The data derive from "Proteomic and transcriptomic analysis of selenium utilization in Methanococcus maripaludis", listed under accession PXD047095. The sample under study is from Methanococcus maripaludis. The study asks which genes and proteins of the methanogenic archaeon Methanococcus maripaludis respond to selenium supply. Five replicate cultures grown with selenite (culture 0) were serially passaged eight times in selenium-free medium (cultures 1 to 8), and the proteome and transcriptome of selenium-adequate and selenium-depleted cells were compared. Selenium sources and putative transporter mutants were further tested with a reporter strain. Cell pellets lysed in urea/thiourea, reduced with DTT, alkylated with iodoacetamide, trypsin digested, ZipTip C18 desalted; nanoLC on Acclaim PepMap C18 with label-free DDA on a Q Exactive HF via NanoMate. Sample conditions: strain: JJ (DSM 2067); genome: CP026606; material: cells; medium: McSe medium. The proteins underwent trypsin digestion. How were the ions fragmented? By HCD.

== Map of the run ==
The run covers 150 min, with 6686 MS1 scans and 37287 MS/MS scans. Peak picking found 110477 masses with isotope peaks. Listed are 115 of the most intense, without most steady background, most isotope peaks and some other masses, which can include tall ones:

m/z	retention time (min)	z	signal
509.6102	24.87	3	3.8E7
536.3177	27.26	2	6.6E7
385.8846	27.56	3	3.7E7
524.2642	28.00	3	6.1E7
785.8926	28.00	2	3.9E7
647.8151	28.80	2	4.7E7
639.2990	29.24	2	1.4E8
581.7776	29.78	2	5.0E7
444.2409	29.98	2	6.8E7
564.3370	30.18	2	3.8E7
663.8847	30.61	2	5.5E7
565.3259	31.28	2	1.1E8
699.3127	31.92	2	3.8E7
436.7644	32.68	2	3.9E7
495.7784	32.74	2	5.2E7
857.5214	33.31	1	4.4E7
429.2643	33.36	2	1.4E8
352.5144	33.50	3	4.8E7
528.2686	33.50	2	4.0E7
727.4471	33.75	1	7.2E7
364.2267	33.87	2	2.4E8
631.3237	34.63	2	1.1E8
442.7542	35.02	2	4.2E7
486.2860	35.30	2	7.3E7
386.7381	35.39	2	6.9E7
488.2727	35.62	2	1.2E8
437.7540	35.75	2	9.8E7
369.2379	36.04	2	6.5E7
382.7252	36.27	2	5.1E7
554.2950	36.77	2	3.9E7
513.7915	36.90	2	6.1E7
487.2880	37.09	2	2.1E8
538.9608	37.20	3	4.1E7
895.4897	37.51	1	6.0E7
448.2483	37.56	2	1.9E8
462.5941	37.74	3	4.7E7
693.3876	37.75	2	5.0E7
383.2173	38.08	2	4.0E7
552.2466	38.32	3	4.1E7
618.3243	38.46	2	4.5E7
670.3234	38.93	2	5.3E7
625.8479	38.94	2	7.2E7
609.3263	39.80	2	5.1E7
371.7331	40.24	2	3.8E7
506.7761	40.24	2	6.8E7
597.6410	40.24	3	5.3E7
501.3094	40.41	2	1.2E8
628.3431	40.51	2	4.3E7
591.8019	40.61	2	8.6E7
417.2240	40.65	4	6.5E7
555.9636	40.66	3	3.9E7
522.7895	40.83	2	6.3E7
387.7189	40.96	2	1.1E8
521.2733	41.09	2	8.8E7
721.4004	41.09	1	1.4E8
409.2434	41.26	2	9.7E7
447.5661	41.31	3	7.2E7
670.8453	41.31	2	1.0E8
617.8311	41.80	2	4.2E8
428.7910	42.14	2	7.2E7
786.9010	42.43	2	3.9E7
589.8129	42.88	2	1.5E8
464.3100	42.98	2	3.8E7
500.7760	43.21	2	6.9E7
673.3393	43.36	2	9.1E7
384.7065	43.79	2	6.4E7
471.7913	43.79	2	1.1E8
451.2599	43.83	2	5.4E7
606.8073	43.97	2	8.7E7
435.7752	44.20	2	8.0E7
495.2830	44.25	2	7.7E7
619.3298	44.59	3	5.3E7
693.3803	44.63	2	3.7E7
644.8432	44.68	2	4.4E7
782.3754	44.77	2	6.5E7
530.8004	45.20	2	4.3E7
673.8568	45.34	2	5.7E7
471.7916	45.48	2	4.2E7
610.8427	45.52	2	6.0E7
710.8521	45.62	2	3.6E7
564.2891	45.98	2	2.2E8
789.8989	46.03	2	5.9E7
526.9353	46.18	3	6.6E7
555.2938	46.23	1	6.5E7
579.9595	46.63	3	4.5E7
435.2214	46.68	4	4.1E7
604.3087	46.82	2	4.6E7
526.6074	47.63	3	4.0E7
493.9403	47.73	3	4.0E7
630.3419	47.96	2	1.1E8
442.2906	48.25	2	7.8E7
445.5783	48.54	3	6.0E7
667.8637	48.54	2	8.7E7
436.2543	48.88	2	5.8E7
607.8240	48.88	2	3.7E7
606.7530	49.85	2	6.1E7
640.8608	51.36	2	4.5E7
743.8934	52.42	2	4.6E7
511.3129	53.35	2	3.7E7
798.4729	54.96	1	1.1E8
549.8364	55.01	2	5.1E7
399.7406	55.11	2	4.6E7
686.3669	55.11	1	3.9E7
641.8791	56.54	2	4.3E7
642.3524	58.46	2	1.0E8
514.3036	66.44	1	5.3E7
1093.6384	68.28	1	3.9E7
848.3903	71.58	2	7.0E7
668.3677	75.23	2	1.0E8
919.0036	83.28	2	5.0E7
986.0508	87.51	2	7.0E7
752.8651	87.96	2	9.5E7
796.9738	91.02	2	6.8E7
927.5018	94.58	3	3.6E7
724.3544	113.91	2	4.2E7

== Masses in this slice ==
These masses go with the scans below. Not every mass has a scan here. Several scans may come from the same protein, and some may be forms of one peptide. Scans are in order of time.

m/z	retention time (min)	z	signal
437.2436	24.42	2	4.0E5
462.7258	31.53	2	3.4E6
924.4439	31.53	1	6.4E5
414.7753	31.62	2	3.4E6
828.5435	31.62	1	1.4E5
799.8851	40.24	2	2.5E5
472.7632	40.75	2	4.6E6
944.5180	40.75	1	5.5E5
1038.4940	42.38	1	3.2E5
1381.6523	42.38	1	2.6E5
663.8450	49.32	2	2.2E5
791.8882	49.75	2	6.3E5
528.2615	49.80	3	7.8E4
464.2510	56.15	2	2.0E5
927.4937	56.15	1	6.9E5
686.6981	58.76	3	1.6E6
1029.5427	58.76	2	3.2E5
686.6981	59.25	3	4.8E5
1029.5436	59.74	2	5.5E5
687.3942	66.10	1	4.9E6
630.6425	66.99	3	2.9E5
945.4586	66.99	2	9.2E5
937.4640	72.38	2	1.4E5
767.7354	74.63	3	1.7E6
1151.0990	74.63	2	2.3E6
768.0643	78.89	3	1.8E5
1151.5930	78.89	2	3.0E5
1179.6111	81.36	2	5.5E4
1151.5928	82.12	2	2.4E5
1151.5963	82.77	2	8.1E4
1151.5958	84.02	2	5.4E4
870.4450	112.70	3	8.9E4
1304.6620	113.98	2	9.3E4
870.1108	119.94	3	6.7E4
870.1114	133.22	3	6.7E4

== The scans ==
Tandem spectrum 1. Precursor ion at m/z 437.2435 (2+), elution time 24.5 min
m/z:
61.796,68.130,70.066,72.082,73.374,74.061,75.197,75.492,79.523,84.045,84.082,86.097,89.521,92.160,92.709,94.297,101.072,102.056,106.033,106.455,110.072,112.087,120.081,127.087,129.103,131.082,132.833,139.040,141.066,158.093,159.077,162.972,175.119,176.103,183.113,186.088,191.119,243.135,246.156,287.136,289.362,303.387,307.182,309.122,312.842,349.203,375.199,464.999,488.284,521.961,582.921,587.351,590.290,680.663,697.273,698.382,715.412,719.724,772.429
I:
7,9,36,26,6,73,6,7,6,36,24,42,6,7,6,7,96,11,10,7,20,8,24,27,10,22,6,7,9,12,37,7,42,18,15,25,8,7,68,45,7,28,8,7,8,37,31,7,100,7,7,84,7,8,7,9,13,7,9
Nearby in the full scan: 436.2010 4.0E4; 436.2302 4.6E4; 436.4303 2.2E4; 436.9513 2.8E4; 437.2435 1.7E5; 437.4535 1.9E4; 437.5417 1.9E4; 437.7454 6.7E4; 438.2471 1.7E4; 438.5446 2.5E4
Peak labels:
175.119	y1
246.156	y2
375.199	y3
488.284	y4
587.351	y5
715.412	y6
772.429	y7
159.077	b2
287.136	b3
158.093	y1-NH3
698.382	y6-NH3
349.203	y6-H2O²⁺
141.066	b2-H2O
74.061	a1
131.082	a2
186.088	internal-GQ
243.135	internal-LE
72.082	imm. V
84.045	imm. E-H2O
86.097	imm. L/I
101.072	imm. Q
102.056	imm. E
112.087	imm. R-NH3
Peptide matches:
1. TGQVLEAR, high

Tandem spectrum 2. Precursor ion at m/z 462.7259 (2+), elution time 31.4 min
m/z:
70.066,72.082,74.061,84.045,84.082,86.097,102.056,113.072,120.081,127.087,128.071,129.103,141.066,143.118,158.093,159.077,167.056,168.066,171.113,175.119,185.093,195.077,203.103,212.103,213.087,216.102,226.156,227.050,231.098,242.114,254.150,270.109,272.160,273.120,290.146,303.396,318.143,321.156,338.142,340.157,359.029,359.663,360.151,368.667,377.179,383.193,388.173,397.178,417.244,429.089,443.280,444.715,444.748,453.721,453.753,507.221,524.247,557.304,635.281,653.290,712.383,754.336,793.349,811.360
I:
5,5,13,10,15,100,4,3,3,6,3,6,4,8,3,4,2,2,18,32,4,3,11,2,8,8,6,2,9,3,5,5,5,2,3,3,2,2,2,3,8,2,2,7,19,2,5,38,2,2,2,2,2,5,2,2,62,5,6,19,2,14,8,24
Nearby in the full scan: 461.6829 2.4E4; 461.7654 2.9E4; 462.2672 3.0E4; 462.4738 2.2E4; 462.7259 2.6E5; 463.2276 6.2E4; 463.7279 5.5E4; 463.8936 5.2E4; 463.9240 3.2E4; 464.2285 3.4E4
Peak labels:
175.119	y1
290.146	y2
377.179	y3
524.247	y4
653.290	y5
754.336	y6
811.360	y7
171.113	b2
272.160	b3
158.093	y1-NH3
273.120	y2-NH3
360.151	y3-NH3
507.221	y4-NH3
635.281	y5-H2O
318.143	y5-H2O²⁺
368.667	y6-H2O²⁺
793.349	y7-H2O
397.178	y7-H2O²⁺
254.150	b3-H2O
383.193	b4-H2O
143.118	a2
453.721	precursor-H2O²⁺
141.066	internal-GT-H2O
159.077	internal-GT
203.103	internal-TE-CO
213.087	internal-TE-H2O
231.098	internal-TE
74.061	imm. T
84.045	imm. E-H2O
86.097	imm. L/I
102.056	imm. E
120.081	imm. F
Peptide matches:
1. LGTEFSDR, high

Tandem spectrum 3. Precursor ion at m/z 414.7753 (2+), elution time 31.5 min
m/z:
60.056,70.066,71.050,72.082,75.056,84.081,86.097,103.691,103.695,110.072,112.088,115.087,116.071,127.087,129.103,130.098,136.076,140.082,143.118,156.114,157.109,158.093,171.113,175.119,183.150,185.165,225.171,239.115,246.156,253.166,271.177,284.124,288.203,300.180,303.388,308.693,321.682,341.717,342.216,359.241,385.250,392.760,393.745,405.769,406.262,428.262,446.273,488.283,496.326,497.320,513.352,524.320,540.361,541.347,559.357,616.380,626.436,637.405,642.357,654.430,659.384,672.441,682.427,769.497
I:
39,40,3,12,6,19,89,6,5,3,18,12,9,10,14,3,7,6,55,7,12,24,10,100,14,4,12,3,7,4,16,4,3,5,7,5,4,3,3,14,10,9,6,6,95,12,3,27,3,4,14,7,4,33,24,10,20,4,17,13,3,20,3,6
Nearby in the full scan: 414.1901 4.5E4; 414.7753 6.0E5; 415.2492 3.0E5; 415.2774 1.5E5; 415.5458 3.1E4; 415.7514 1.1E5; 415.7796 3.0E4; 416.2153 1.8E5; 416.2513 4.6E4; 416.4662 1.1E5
Peak labels:
175.119	y1
288.203	y2
559.357	y5
672.441	y6
428.262	b4
541.347	b5
271.177	b5²⁺
654.430	b6
157.109	y1-H2O
158.093	y1-NH3
253.166	b2-NH3
524.320	b5-NH3
637.405	b6-NH3
513.352	a5
626.436	a6
405.769	precursor-H2O²⁺
406.262	precursor-NH3²⁺
143.118	internal-IG-CO
171.113	internal-IG
86.097	imm. L/I
112.088	imm. R-NH3
Peptide matches:
1. RIGTILR, high

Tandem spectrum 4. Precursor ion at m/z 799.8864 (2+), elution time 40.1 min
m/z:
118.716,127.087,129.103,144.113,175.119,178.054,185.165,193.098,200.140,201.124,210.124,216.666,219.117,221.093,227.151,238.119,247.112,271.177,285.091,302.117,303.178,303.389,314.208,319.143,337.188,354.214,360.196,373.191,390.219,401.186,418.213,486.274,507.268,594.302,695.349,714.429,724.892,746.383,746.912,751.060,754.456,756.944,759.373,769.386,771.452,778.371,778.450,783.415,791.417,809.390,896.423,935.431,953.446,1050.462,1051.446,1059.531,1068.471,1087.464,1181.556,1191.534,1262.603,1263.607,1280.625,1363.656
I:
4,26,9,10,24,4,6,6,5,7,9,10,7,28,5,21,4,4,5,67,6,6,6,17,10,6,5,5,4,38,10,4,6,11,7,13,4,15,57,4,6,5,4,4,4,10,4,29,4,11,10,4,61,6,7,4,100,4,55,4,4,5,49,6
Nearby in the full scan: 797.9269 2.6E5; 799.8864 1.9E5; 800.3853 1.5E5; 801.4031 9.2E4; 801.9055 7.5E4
Peak labels:
175.119	y1
303.178	y2
507.268	y4
594.302	y5
695.349	y6
809.390	y7
896.423	y8
953.446	y9
1068.471	y10
1181.556	y11
1280.625	y12
319.143	b2
418.213	b3
935.431	y9-H2O
1050.462	y10-H2O
1051.446	y10-NH3
1262.603	y12-H2O
1263.607	y12-NH3
1363.656	y13-CH4SO
302.117	b2-NH3
354.214	b3-CH4SO
401.186	b3-NH3
144.113	a1
390.219	a3
219.117	internal-M[+15.9949]V-CO
247.112	internal-M[+15.9949]V
360.196	internal-M[+15.9949]VI
Peptide matches:
1. K[+43.0058]M[+15.9949]VIDGSNTSGFQR, fairly high

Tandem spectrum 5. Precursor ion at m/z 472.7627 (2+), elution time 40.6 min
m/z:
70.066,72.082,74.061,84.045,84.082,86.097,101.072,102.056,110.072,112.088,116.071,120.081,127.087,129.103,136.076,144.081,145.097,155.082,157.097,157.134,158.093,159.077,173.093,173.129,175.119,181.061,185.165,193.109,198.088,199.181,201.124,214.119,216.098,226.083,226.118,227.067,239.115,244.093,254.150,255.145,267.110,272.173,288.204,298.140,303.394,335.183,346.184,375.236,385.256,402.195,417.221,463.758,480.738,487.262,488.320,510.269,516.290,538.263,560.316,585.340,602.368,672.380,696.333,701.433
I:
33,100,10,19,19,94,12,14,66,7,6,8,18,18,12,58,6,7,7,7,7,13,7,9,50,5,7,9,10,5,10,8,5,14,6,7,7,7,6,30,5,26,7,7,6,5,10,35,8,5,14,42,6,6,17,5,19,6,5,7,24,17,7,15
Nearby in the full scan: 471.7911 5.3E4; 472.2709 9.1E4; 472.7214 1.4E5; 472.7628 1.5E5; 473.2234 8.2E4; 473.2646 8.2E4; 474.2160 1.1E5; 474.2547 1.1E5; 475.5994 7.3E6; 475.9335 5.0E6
Peak labels:
175.119	y1
288.204	y2
375.236	y3
488.320	y4
602.368	y5
701.433	y6
244.093	b2
158.093	y1-NH3
585.340	y5-NH3
226.083	b2-H2O
227.067	b2-NH3
101.072	a1
216.098	a2
463.758	precursor-H2O²⁺
173.129	internal-IS-CO
201.124	internal-IS
214.119	internal-VN
72.082	imm. V
84.045	imm. Q-NH3
86.097	imm. L/I
112.088	imm. R-NH3
Peptide matches:
1. QDVNISIR, high

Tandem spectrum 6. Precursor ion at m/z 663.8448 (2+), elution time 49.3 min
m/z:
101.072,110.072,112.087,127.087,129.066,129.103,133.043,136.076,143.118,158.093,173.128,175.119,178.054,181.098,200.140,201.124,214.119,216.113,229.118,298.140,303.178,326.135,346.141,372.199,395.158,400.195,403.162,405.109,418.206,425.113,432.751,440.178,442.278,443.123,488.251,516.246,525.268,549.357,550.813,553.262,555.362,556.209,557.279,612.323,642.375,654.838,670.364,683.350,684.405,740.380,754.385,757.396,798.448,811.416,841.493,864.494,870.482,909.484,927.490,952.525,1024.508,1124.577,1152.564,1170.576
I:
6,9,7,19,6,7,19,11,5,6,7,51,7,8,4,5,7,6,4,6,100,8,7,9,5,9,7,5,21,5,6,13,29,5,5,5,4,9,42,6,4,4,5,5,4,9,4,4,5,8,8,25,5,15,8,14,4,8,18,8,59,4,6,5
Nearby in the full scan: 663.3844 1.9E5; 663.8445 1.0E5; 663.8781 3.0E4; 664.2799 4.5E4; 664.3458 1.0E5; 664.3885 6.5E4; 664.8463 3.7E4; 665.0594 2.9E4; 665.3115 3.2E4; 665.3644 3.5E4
Peak labels:
175.119	y1
303.178	y3
418.206	y4
550.813	y10²⁺
326.135	b3
440.178	b4
553.262	b5
909.484	b8
1024.508	b9
1152.564	b11
158.093	y1-NH3
400.195	y4-H2O
557.279	y5-NH3
670.364	y6-NH3
757.396	y7-NH3
870.482	y8-NH3
298.140	a3
525.268	a5
1124.577	a11
654.838	precursor-H2O²⁺
129.066	internal-GA
173.128	internal-IS-CO
201.124	internal-IS
214.119	internal-VN
101.072	imm. Q
112.087	imm. R-NH3
Peptide matches:
1. [-17.0265]-QDVNISIRDGAR, high

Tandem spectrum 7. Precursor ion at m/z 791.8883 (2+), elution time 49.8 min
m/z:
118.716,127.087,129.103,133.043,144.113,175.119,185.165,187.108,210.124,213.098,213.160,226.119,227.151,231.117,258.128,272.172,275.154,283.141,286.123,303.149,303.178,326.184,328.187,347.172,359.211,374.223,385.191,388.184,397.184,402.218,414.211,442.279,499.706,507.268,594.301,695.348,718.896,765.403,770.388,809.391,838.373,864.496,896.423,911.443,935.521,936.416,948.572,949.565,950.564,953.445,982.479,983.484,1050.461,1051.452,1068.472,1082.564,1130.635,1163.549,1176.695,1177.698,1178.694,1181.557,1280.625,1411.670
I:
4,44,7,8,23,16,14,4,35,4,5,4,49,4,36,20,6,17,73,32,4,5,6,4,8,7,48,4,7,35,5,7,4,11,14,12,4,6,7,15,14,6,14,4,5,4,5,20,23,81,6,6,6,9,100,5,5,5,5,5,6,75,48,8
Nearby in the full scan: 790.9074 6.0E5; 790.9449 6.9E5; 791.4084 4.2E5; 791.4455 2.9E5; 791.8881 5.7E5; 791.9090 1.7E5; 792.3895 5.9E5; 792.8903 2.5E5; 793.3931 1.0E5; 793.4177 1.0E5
Against scan 4, the neutral mass is about 16.00 Da lighter. Recurring here: that scan's y5, y6, y7, y8, y9, y10, y11 and y12. Moved by the same mass: scan 4's b2 to 303.149, b3 to 402.218.
Peak labels:
175.119	y1
303.178	y2
507.268	y4
594.301	y5
695.348	y6
809.391	y7
896.423	y8
953.445	y9
1068.472	y10
1181.557	y11
1280.625	y12
1411.670	y13
303.149	b2
402.218	b3
936.416	y9-NH3
1050.461	y10-H2O
1051.452	y10-NH3
1163.549	y11-H2O
286.123	b2-NH3
385.191	b3-NH3
144.113	a1
275.154	a2
374.223	a3
185.165	internal-VI-CO
213.160	internal-VI
231.117	internal-MV
328.187	internal-VID
Peptide matches:
1. K[+43.0058]MVIDGSNTSGFQR, fairly high

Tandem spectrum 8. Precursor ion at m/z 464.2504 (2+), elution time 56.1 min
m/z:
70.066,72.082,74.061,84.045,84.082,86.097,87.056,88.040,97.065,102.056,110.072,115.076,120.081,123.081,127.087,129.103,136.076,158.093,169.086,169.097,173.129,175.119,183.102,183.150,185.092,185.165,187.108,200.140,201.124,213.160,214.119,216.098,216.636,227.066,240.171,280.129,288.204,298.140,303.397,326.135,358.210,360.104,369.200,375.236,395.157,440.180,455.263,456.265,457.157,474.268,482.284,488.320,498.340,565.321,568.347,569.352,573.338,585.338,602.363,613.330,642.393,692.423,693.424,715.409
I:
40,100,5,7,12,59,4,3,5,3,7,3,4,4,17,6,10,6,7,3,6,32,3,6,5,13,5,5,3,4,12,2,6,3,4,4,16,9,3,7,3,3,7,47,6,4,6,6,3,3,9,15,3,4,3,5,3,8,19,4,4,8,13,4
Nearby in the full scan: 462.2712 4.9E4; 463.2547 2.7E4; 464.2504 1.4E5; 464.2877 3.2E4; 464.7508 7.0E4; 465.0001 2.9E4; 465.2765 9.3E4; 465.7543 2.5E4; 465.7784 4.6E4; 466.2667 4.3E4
Against scan 5, this peptide measures about 17.02 Da lighter. The peaks in common include scan 5's y1, y2, y3, y4 and y5. Shifted by that mass: that scan's b2 to 227.066.
Peak labels:
175.119	y1
288.204	y2
375.236	y3
488.320	y4
602.363	y5
227.066	b2
326.135	b3
440.180	b4
158.093	y1-NH3
358.210	y3-NH3
585.338	y5-NH3
84.045	a1
298.140	a3
173.129	internal-IS-CO
201.124	internal-IS
214.119	internal-VN
72.082	imm. V
86.097	imm. L/I
87.056	imm. N
88.040	imm. D
Peptide matches:
1. [-17.0265]-QDVNISIR, high

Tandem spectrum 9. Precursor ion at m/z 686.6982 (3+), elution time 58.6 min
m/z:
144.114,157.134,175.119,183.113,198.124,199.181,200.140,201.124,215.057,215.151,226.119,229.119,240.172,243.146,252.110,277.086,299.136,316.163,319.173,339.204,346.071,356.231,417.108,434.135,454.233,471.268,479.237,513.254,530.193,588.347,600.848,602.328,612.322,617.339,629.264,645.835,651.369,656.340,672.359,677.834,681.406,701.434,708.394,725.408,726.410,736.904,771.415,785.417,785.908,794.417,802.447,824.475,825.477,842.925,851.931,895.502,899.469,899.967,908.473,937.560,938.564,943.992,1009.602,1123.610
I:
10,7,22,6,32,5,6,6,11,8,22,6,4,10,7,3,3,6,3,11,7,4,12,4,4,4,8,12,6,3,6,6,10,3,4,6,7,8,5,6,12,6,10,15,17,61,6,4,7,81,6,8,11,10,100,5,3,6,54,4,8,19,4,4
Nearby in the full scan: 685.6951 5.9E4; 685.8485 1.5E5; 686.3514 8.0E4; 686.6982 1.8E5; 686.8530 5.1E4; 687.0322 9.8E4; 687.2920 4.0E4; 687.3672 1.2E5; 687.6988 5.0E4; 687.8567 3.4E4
Peak labels:
175.119	y1
471.268	y5
681.406	y7
600.848	y11²⁺
651.369	y12²⁺
708.394	y13²⁺
736.904	y14²⁺
851.931	y16²⁺
908.473	y17²⁺
943.992	y18²⁺
243.146	b2
356.231	b3
794.417	b14²⁺
899.469	y17-H2O²⁺
899.967	y17-NH3²⁺
226.119	b2-NH3
339.204	b3-NH3
454.233	b4-NH3
144.114	a1
215.151	a2
201.124	internal-LD-CO
229.119	internal-LD
Peptide matches:
1. K[+43.0058]ALDDGNTSYLRPLPGAAR, fairly high

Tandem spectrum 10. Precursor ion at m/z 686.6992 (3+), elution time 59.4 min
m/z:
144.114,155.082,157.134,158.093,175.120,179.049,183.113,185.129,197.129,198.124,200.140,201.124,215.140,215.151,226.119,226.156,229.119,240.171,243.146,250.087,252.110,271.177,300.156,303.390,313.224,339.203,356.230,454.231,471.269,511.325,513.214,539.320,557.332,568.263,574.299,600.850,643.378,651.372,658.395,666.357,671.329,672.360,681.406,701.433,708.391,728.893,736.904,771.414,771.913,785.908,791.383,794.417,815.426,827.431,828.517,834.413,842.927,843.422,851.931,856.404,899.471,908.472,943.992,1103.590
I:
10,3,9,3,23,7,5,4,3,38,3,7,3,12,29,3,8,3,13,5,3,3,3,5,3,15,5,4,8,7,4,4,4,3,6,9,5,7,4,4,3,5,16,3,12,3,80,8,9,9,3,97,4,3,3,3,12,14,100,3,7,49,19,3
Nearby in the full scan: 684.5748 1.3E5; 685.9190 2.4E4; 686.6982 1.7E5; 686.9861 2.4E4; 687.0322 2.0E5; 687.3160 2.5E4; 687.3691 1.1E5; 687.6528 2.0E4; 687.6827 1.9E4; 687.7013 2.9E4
Same precursor as scan 9. Shared peaks include scan 9's y7, y11²⁺, y12²⁺, y13²⁺, y14²⁺, y16²⁺, y17²⁺ and y18²⁺.
Peak labels:
175.120	y1
471.269	y5
681.406	y7
557.332	y10²⁺
600.850	y11²⁺
651.372	y12²⁺
708.391	y13²⁺
736.904	y14²⁺
851.931	y16²⁺
908.472	y17²⁺
943.992	y18²⁺
243.146	b2
356.230	b3
794.417	b14²⁺
158.093	y1-NH3
843.422	y16-NH3²⁺
899.471	y17-H2O²⁺
226.119	b2-NH3
339.203	b3-NH3
454.231	b4-NH3
144.114	a1
215.151	a2
155.082	internal-PG
157.134	internal-AL-CO
185.129	internal-AL
201.124	internal-LD-CO
229.119	internal-LD
300.156	internal-ALD
Peptide matches:
1. K[+43.0058]ALDDGNTSYLRPLPGAAR, fairly high

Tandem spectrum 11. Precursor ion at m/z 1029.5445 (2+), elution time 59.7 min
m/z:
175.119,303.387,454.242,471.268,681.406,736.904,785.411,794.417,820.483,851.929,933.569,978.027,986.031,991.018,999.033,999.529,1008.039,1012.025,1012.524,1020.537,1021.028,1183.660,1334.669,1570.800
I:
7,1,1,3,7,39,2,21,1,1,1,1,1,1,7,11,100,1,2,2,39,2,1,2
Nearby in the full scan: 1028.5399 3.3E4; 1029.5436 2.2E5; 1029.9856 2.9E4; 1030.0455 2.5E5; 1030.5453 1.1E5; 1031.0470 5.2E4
Peak labels:
175.119	y1
471.268	y5
681.406	y7
736.904	y14²⁺
851.929	y16²⁺
794.417	b14²⁺
454.242	y5-NH3
820.483	y8-NH3
933.569	y9-NH3
1183.660	y11-NH3
1570.800	b14-NH3
785.411	b14-H2O²⁺
1020.537	precursor-H2O²⁺
1021.028	precursor-NH3²⁺
Peptide matches:
1. K[+43.0058]ALDDGNTSYLRPLPGAAR, very low
2. [+43.0058]-KALDDGNTSYLRPLPGAAR, very low

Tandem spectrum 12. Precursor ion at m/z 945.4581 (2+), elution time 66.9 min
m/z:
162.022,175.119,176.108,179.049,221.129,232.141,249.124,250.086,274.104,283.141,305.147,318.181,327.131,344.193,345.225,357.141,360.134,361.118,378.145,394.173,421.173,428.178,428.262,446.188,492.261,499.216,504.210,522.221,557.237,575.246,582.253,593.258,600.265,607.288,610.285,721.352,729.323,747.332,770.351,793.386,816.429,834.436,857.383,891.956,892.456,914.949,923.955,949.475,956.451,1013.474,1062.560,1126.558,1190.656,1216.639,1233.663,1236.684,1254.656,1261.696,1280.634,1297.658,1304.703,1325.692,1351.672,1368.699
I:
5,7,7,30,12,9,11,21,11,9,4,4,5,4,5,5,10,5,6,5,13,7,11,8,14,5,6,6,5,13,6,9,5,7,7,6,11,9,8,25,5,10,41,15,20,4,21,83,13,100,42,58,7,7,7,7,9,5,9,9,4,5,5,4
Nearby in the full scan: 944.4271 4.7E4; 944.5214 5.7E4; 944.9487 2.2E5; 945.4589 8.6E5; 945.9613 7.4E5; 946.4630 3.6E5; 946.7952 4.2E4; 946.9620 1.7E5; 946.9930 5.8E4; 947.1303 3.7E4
Peak labels:
175.119	y1
232.141	y2
345.225	y3
492.261	y4
607.288	y5
770.351	y6
857.383	y7
956.451	y8
1013.474	y9
1126.558	y10
1297.658	y11
1368.699	y12
249.124	b2
421.173	b4
522.221	b5
593.258	b6
428.262	y4-CH4SO
793.386	y7-CH4SO
892.456	y8-CH4SO
949.475	y9-CH4SO
1062.560	y10-CH4SO
1233.663	y11-CH4SO
1280.634	y11-NH3
1304.703	y12-CH4SO
1351.672	y12-NH3
504.210	b5-H2O
575.246	b6-H2O
747.332	b7-NH3
221.129	a2
274.104	internal-TGD
344.193	internal-TAK[+43.0058]
Peptide matches:
1. FTGDTAK[+43.0058]IGVSYDM[+15.9949]LGR, fairly high

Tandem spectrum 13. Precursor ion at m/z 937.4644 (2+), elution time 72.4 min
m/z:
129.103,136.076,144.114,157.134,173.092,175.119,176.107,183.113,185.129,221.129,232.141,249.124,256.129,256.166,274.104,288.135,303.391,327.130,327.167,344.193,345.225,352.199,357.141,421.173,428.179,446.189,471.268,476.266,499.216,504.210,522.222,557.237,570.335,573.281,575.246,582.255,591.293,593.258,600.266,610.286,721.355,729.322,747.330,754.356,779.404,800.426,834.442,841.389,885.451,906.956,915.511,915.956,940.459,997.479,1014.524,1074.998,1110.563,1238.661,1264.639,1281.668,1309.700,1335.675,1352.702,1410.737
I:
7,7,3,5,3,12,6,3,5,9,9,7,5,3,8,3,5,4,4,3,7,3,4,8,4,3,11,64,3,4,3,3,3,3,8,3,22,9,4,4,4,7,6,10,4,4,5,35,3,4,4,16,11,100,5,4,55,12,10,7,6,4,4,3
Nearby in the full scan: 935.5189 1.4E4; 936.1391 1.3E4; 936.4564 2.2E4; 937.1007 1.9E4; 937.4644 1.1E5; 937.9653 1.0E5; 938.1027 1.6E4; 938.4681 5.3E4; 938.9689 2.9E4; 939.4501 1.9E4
Relative to scan 12, the neutral mass is about 15.99 Da lighter. Recurring here: scan 12's b2, b4, b5, b6, y1, y2 and y3. Moved by the same mass: that scan's y4 to 476.266, y5 to 591.293, y6 to 754.356, y7 to 841.389, y8 to 940.459.
Peak labels:
175.119	y1
232.141	y2
345.225	y3
476.266	y4
591.293	y5
754.356	y6
841.389	y7
940.459	y8
997.479	y9
1110.563	y10
1281.668	y11
1352.702	y12
249.124	b2
421.173	b4
522.222	b5
593.258	b6
573.281	y5-H2O
1264.639	y11-NH3
1335.675	y12-NH3
288.135	b3-H2O
504.210	b5-H2O
575.246	b6-H2O
747.330	b7-NH3
221.129	a2
173.092	internal-TA
274.104	internal-TGD
344.193	internal-TAK[+43.0058]
136.076	imm. Y
Peptide matches:
1. FTGDTAK[+43.0058]IGVSYDMLGR, fairly high

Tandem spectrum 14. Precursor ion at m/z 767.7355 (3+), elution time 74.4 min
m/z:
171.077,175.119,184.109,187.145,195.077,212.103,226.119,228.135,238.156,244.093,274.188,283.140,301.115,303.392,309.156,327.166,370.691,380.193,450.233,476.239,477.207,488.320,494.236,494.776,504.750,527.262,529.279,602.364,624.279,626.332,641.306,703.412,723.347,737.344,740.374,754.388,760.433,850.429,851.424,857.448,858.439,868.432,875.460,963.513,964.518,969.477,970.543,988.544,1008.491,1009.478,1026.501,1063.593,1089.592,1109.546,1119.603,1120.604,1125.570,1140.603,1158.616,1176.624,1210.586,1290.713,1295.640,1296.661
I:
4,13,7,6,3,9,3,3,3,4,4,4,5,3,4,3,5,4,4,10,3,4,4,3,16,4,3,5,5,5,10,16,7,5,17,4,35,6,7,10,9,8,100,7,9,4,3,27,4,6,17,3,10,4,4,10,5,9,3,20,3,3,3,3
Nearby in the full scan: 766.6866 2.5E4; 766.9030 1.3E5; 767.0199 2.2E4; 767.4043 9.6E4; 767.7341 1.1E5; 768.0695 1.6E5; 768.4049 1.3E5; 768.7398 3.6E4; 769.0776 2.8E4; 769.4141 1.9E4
Peak labels:
175.119	y1
274.188	y2
488.320	y4
602.364	y5
703.412	y6
760.433	y7
875.460	y8
988.544	y9
494.776	y9²⁺
1089.592	y10
1176.624	y11
212.103	b2
309.156	b3
494.236	b5
641.306	b6
740.374	b7
868.432	b8
969.477	b9
1026.501	b10
1125.570	b11
857.448	y8-H2O
858.439	y8-NH3
1158.616	y11-H2O
195.077	b2-NH3
477.207	b5-NH3
624.279	b6-NH3
723.347	b7-NH3
850.429	b8-H2O
1008.491	b10-H2O
1009.478	b10-NH3
1295.640	b13-H2O
184.109	a2
228.135	internal-VQ
283.140	internal-PNA
380.193	internal-PPNA
527.262	internal-PPNAF
529.279	internal-PNAFV
626.332	internal-PPNAFV
Peptide matches:
1. NPPNAFVQTGVSTIDGTNTLVR, high
Probably mixed in: DQGLGVLLTADSTSR (2+), giving b2 244.093, b3 301.115, y4 450.233, y7 737.344, y9 963.513, y11 1119.603

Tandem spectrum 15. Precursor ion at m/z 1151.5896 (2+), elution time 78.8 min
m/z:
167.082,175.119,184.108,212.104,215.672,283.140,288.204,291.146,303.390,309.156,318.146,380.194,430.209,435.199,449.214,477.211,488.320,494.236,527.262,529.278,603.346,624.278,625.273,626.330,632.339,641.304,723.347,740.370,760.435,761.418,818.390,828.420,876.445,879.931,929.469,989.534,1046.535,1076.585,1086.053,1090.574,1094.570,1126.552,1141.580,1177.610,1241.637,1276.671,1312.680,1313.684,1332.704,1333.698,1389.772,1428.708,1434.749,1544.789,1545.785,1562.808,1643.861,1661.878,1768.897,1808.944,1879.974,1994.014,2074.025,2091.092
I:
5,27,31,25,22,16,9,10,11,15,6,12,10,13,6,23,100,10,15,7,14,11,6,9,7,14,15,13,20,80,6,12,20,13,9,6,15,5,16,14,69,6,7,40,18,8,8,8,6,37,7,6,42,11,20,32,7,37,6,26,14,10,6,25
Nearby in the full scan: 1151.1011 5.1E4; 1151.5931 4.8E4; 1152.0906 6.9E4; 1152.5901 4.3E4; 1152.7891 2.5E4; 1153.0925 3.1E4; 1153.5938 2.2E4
Against scan 14, this peptide measures about 0.98 Da heavier. The peaks in common include that scan's b2, b3, b5, b6, b7, y1 and y4. Moved by the same mass: that scan's y5 to 603.346, y7 to 761.418, y8 to 876.445, y9 to 989.534, y10 to 1090.574.
Peak labels:
175.119	y1
488.320	y4
603.346	y5
761.418	y7
876.445	y8
989.534	y9
1090.574	y10
1177.610	y11
1276.671	y12
1333.698	y13
1434.749	y14
1562.808	y15
1661.878	y16
1808.944	y17
1879.974	y18
1994.014	y19
2091.092	y20
1094.570	y21²⁺
212.104	b2
309.156	b3
494.236	b5
641.304	b6
740.370	b7
1544.789	y15-H2O
1545.785	y15-NH3
1643.861	y16-H2O
1086.053	y21-NH3²⁺
291.146	b3-H2O
477.211	b5-NH3
624.278	b6-NH3
723.347	b7-NH3
184.108	a2
283.140	internal-PNA
380.194	internal-PPNA
430.209	internal-PNAF
527.262	internal-PPNAF
529.278	internal-PNAFV
626.330	internal-PPNAFV
Peptide matches:
1. NPPNAFVQTGVSTIDGTN[+0.9840]TLVR, high

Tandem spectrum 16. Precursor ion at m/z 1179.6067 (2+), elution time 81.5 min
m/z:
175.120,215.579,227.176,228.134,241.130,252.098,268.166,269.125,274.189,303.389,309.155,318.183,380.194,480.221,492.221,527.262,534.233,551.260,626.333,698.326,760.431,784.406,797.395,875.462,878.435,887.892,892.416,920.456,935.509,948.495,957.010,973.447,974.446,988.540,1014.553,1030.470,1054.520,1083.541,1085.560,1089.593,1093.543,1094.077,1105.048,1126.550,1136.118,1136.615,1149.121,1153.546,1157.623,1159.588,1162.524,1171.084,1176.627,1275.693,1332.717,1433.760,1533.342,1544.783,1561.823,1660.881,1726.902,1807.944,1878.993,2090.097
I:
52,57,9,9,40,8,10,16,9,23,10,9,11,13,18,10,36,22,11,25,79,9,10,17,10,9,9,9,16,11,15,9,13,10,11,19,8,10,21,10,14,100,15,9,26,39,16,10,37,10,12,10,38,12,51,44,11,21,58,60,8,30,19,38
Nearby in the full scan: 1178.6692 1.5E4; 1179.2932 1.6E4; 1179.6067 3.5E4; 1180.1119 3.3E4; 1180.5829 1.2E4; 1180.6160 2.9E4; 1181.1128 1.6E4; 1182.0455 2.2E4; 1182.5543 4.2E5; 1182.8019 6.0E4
Relative to scan 14, the neutral mass is about 57.01 Da heavier. Recurring here: scan 14's y1, y2, y7, y8, y9, y10 and y11. Shifted by that mass: that scan's b2 to 269.125, b5 to 551.260, b6 to 698.326, b7 to 797.395.
Peak labels:
175.120	y1
274.189	y2
760.431	y7
875.462	y8
988.540	y9
1089.593	y10
1176.627	y11
1275.693	y12
1332.717	y13
1433.760	y14
1561.823	y15
1660.881	y16
1807.944	y17
1878.993	y18
2090.097	y20
1094.077	y21²⁺
269.125	b2
480.221	b4
551.260	b5
698.326	b6
797.395	b7
1159.588	y11-NH3
1544.783	y15-NH3
1085.560	y21-NH3²⁺
252.098	b2-NH3
534.233	b5-NH3
241.130	a2
1171.084	precursor-NH3²⁺
228.134	internal-VQ
309.155	internal-PPN
318.183	internal-AFV
380.194	internal-PPNA
527.262	internal-PPNAF
626.333	internal-PPNAFV
Peptide matches:
1. [+57.0215]-NPPNAFVQTGVSTIDGTNTLVR, medium

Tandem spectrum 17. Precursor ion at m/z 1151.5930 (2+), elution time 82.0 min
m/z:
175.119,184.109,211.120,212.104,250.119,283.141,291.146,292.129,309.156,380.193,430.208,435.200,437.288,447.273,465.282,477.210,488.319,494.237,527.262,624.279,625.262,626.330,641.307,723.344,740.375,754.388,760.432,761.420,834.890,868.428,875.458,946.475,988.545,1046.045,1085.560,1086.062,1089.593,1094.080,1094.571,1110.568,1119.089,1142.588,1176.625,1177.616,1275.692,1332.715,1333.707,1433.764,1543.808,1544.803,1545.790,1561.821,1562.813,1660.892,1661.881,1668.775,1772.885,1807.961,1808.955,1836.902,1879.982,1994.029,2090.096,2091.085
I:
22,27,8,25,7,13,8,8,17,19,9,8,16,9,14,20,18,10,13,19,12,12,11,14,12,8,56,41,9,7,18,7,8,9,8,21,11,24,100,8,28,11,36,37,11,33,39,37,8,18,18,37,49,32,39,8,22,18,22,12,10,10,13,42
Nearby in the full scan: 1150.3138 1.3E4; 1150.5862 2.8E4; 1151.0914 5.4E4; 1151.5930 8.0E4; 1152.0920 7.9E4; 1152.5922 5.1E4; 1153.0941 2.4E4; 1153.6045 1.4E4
Same precursor as scan 15, but 3 min later. A modification may sit on another residue here, which would move the fragments between the two sites. Recurring here: scan 15's y4, y15, y16, y17, y18, y19, y20 and y21²⁺.
Peak labels:
175.119	y1
488.319	y4
760.432	y7
875.458	y8
988.545	y9
1089.593	y10
1176.625	y11
1275.692	y12
1332.715	y13
1433.764	y14
1562.813	y15
1661.881	y16
1808.955	y17
1879.982	y18
1994.029	y19
2091.085	y20
1046.045	y20²⁺
1094.571	y21²⁺
212.104	b2
309.156	b3
494.237	b5
641.307	b6
740.375	b7
1544.803	y15-H2O
1545.790	y15-NH3
1085.560	y21-H2O²⁺
1086.062	y21-NH3²⁺
291.146	b3-H2O
292.129	b3-NH3
477.210	b5-NH3
624.279	b6-NH3
723.344	b7-NH3
184.109	a2
1142.588	precursor-H2O²⁺
283.141	internal-PNA
380.193	internal-PPNA
430.208	internal-PNAF
527.262	internal-PPNAF
626.330	internal-PPNAFV
1333.707	y13 isotope
Peptide matches:
1. NPPNAFVQ[+0.9840]TGVSTIDGTNTLVR, fairly high

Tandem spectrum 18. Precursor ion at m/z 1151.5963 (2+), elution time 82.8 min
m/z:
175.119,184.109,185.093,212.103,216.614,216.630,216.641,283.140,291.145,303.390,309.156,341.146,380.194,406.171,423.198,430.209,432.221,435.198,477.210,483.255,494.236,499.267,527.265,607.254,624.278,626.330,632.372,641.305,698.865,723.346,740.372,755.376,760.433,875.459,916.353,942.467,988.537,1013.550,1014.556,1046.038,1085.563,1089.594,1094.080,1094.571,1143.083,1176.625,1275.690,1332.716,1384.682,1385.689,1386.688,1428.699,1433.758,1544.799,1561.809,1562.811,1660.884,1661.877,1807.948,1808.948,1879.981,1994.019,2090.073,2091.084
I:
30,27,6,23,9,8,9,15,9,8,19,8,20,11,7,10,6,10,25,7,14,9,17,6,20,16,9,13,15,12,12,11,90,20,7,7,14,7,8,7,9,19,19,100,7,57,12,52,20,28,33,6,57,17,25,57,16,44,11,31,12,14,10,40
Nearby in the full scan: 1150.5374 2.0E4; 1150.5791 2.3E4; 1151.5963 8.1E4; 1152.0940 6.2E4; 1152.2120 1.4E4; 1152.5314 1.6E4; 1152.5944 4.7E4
The same precursor as scan 17. The peaks in common include that scan's y15, y16, y17, y18, y19, y20, y20²⁺ and y21²⁺.
Peak labels:
175.119	y1
760.433	y7
875.459	y8
988.537	y9
1089.594	y10
1176.625	y11
1275.690	y12
1332.716	y13
1433.758	y14
1562.811	y15
1661.877	y16
1808.948	y17
1879.981	y18
1994.019	y19
2091.084	y20
1046.038	y20²⁺
1094.571	y21²⁺
212.103	b2
309.156	b3
423.198	b4
494.236	b5
641.305	b6
740.372	b7
1544.799	y15-H2O
1085.563	y21-H2O²⁺
291.145	b3-H2O
406.171	b4-NH3
477.210	b5-NH3
624.278	b6-NH3
723.346	b7-NH3
184.109	a2
1143.083	precursor-NH3²⁺
283.140	internal-PNA
380.194	internal-PPNA
430.209	internal-PNAF
527.265	internal-PPNAF
626.330	internal-PPNAFV
Peptide matches:
1. NPPNAFVQ[+0.9840]TGVSTIDGTNTLVR, high

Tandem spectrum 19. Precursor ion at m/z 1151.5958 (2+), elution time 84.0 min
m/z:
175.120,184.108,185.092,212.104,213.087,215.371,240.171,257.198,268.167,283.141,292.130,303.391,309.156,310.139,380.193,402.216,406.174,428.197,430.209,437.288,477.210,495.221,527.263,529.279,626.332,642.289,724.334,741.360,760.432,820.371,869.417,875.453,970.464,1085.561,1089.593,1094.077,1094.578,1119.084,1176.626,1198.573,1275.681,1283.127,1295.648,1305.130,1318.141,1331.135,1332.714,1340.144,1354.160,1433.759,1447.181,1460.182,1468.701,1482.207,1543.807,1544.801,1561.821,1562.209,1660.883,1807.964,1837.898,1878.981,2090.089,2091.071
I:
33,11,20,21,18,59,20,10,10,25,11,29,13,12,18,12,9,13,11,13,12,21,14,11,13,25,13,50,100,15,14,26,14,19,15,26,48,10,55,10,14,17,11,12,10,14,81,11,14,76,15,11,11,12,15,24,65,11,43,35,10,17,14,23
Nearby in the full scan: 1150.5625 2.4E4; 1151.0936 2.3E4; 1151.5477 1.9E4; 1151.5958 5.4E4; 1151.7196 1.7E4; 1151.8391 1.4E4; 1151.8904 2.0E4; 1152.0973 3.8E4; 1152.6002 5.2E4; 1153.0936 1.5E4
Same precursor as scan 18. A modification may sit on another residue here, which would move the fragments between the two sites. Recurring here: scan 18's y1, y7, y8, y10, y11, y12, y13 and y14.
Peak labels:
175.120	y1
760.432	y7
875.453	y8
1089.593	y10
1176.626	y11
1275.681	y12
1332.714	y13
1433.759	y14
1561.821	y15
1660.883	y16
1807.964	y17
1878.981	y18
2090.089	y20
1094.077	y21²⁺
213.087	b2
310.139	b3
495.221	b5
642.289	b6
741.360	b7
869.417	b8
970.464	b9
1543.807	y15-H2O
1544.801	y15-NH3
1085.561	y21-NH3²⁺
292.130	b3-H2O
406.174	b4-H2O
477.210	b5-H2O
724.334	b7-NH3
185.092	a2
184.108	internal-PN-CO
212.104	internal-PN
283.141	internal-PNA
309.156	internal-PPN
380.193	internal-PPNA
430.209	internal-PNAF
527.263	internal-PPNAF
529.279	internal-PNAFV
626.332	internal-PPNAFV
1094.578	y21²⁺ isotope
Peptide matches:
1. N[+0.9840]PPNAFVQTGVSTIDGTNTLVR, low
2. NPPN[+0.9840]AFVQTGVSTIDGTNTLVR, low

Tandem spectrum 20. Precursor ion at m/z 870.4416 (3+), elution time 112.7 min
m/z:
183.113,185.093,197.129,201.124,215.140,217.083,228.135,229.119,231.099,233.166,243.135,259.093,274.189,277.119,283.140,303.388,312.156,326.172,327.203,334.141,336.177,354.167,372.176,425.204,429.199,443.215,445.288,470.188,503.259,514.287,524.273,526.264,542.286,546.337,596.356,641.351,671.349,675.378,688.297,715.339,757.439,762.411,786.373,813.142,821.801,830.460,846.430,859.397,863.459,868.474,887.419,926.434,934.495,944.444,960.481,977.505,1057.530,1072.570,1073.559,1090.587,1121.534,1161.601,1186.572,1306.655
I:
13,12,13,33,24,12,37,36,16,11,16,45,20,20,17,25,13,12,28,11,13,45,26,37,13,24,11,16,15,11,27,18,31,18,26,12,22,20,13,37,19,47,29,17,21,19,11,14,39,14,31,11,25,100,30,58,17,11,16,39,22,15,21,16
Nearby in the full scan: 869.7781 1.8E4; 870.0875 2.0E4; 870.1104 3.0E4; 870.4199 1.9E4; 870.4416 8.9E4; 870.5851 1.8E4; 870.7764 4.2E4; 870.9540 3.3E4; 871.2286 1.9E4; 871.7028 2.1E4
Peak labels:
274.189	y2
934.495	y8
259.093	b2
372.176	b3
443.215	b4
542.286	b5
641.351	b6
868.474	b8
354.167	b3-H2O
425.204	b4-H2O
524.273	b5-H2O
231.099	a2
514.287	a5
327.203	internal-VVQ
334.141	internal-FEG
Peptide matches:
1. EEIAVVQVFEGTSE[+43.9898]LNTSETKVR, very low
2. EEIAVVQVFE[+43.9898]GTSELNTSETKVR, very low

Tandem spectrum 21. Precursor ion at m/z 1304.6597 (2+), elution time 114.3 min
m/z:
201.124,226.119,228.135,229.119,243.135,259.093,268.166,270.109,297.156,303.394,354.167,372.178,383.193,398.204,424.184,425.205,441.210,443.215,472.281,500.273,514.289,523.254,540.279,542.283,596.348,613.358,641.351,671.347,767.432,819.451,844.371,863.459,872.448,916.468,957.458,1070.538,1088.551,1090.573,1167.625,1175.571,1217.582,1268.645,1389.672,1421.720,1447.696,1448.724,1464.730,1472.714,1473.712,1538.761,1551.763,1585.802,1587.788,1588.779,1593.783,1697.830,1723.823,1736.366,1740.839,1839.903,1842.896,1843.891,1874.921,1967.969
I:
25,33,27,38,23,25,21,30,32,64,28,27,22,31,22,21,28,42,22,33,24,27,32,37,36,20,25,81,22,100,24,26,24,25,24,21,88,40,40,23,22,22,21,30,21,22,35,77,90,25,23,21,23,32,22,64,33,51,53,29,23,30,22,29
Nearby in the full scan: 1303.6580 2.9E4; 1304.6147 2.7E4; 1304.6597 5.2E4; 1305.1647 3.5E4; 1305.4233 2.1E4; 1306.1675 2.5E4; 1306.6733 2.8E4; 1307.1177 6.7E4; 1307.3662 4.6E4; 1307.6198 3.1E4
Peak labels:
863.459	y7
1464.730	y13
1593.783	y14
1740.839	y15
1839.903	y16
1967.969	y17
259.093	b2
372.178	b3
443.215	b4
542.283	b5
641.351	b6
1447.696	y13-NH3
1723.823	y15-NH3
354.167	b3-H2O
425.205	b4-H2O
514.289	a5
613.358	a6
Peptide matches:
1. EEIAVVQVFEGTSELNTSETK[+43.0058]VR, medium

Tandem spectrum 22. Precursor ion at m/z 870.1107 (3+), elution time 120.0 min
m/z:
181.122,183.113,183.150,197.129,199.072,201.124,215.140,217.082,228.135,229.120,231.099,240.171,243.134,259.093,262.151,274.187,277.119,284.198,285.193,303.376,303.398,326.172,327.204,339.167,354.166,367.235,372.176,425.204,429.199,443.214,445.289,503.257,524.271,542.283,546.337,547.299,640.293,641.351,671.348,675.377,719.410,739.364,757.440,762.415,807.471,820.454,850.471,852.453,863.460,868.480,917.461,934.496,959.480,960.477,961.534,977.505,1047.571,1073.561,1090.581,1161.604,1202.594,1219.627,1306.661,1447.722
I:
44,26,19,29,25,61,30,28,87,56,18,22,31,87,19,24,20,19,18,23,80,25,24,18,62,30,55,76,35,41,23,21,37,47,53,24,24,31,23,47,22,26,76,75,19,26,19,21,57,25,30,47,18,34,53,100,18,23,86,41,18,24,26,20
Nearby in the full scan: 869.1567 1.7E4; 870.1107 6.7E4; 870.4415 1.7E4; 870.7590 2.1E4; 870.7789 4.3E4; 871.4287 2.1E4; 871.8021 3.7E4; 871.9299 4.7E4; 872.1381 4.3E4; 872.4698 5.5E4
Peak labels:
274.187	y2
445.289	y3
546.337	y4
675.377	y5
762.415	y6
863.460	y7
977.505	y8
1090.581	y9
1219.627	y10
1306.661	y11
259.093	b2
372.176	b3
443.214	b4
542.283	b5
641.351	b6
868.480	b8
960.477	y8-NH3
1073.561	y9-NH3
1202.594	y10-NH3
354.166	b3-H2O
425.204	b4-H2O
524.271	b5-H2O
850.471	b8-H2O
231.099	a2
199.072	internal-SE-H2O
215.140	internal-EI-CO
217.082	internal-SE
228.135	internal-VQ
243.134	internal-EI
277.119	internal-FE
284.198	internal-IAV
327.204	internal-VVQ
Peptide matches:
1. EEIAVVQVFEGTSELNTSETK[+43.0058]VR, fairly high

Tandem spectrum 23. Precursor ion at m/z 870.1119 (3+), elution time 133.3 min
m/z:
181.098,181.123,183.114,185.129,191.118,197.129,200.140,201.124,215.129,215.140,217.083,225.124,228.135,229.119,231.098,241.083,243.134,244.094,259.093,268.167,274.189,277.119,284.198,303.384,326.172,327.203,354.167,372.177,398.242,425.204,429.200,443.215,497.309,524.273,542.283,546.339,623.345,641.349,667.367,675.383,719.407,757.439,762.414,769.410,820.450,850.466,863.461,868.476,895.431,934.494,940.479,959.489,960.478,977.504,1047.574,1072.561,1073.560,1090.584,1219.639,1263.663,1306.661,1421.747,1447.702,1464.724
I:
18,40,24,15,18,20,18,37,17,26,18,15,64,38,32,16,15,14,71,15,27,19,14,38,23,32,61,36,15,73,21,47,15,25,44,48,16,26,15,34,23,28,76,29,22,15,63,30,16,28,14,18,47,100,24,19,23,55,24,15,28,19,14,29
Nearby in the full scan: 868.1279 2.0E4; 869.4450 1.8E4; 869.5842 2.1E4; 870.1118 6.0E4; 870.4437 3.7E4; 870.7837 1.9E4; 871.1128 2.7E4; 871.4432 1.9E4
Same precursor as scan 22, but 13 min later. Recurring here: that scan's y4, y5, y6, y7, y8, y9, y10 and y11.
Peak labels:
274.189	y2
546.339	y4
675.383	y5
762.414	y6
863.461	y7
977.504	y8
1090.584	y9
1219.639	y10
1306.661	y11
1464.724	y13
259.093	b2
372.177	b3
443.215	b4
542.283	b5
641.349	b6
769.410	b7
868.476	b8
959.489	y8-H2O
960.478	y8-NH3
1073.560	y9-NH3
1447.702	y13-NH3
241.083	b2-H2O
354.167	b3-H2O
425.204	b4-H2O
524.273	b5-H2O
623.345	b6-H2O
850.466	b8-H2O
231.098	a2
185.129	internal-IA
200.140	internal-VQ-CO
215.140	internal-EI-CO
217.083	internal-SE
225.124	internal-EI-H2O
228.135	internal-VQ
243.134	internal-EI
277.119	internal-FE
284.198	internal-IAV
327.203	internal-VVQ
398.242	internal-AVVQ
Peptide matches:
1. EEIAVVQVFEGTSELNTSETK[+43.0058]VR, fairly high

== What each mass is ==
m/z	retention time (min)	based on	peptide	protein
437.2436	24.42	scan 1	TGQVLEAR	atpB
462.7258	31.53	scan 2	LGTEFSDR	gatE
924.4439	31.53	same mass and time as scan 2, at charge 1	LGTEFSDR	gatE
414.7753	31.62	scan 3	RIGTILR	gatE
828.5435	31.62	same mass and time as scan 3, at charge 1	RIGTILR	gatE
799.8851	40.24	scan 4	K[+43.0058]M[+15.9949]VIDGSNTSGFQR	gatE
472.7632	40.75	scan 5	QDVNISIR	a variant or close relative of gatE
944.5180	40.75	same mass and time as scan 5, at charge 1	QDVNISIR	a variant or close relative of gatE
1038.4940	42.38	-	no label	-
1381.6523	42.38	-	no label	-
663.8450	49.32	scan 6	[-17.0265]-QDVNISIRDGAR	a variant or close relative of gatE
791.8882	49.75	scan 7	K[+43.0058]MVIDGSNTSGFQR	gatE
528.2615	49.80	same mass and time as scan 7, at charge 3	K[+43.0058]MVIDGSNTSGFQR	gatE
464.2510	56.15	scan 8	[-17.0265]-QDVNISIR	a variant or close relative of gatE
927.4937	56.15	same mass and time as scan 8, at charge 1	[-17.0265]-QDVNISIR	a variant or close relative of gatE
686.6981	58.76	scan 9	K[+43.0058]ALDDGNTSYLRPLPGAAR	gatE
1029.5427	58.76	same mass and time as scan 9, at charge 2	K[+43.0058]ALDDGNTSYLRPLPGAAR	gatE
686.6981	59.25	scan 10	K[+43.0058]ALDDGNTSYLRPLPGAAR	gatE
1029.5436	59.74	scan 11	K[+43.0058]ALDDGNTSYLRPLPGAAR (only a guess)	gatE, if the peptide is right
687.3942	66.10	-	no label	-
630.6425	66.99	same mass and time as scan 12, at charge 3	FTGDTAK[+43.0058]IGVSYDM[+15.9949]LGR	atpB
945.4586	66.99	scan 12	FTGDTAK[+43.0058]IGVSYDM[+15.9949]LGR	atpB
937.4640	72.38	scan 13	FTGDTAK[+43.0058]IGVSYDMLGR	atpB
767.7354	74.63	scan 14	NPPNAFVQTGVSTIDGTNTLVR	atpB
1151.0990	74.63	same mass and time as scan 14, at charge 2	NPPNAFVQTGVSTIDGTNTLVR	atpB
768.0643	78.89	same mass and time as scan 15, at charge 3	NPPNAFVQTGVSTIDGTN[+0.9840]TLVR	atpB
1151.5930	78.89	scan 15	NPPNAFVQTGVSTIDGTN[+0.9840]TLVR	atpB
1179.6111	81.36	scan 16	[+57.0215]-NPPNAFVQTGVSTIDGTNTLVR (uncertain)	atpB, if the peptide is right
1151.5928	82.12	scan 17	NPPNAFVQ[+0.9840]TGVSTIDGTNTLVR	atpB
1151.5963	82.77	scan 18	NPPNAFVQ[+0.9840]TGVSTIDGTNTLVR	atpB
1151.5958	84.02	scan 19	N[+0.9840]PPNAFVQTGVSTIDGTNTLVR (site uncertain)	atpB
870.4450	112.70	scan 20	EEIAVVQVFEGTSE[+43.9898]LNTSETKVR (only a guess)	atpB, if the peptide is right
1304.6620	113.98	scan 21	EEIAVVQVFEGTSELNTSETK[+43.0058]VR (uncertain)	atpB, if the peptide is right
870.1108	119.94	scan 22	EEIAVVQVFEGTSELNTSETK[+43.0058]VR	atpB
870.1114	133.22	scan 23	EEIAVVQVFEGTSELNTSETK[+43.0058]VR	atpB

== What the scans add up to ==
- Scans 1, 12, 13, 14, 15, 17, 18, 19, 22 and 23: 4 peptides of A-type ATP synthase subunit B (atpB, Q6LYE6). These scans cover residues 46-93 and 127-148 of its 462 residues. Scans 16, 20 and 21 may belong here too.
- Scans 2, 3, 4, 5, 6, 7, 8, 9 and 10: 6 peptides of Glutamyl-tRNA(Gln) amidotransferase subunit E (gatE, Q6LXT2) or of its close relatives. Scan 11 may belong here too.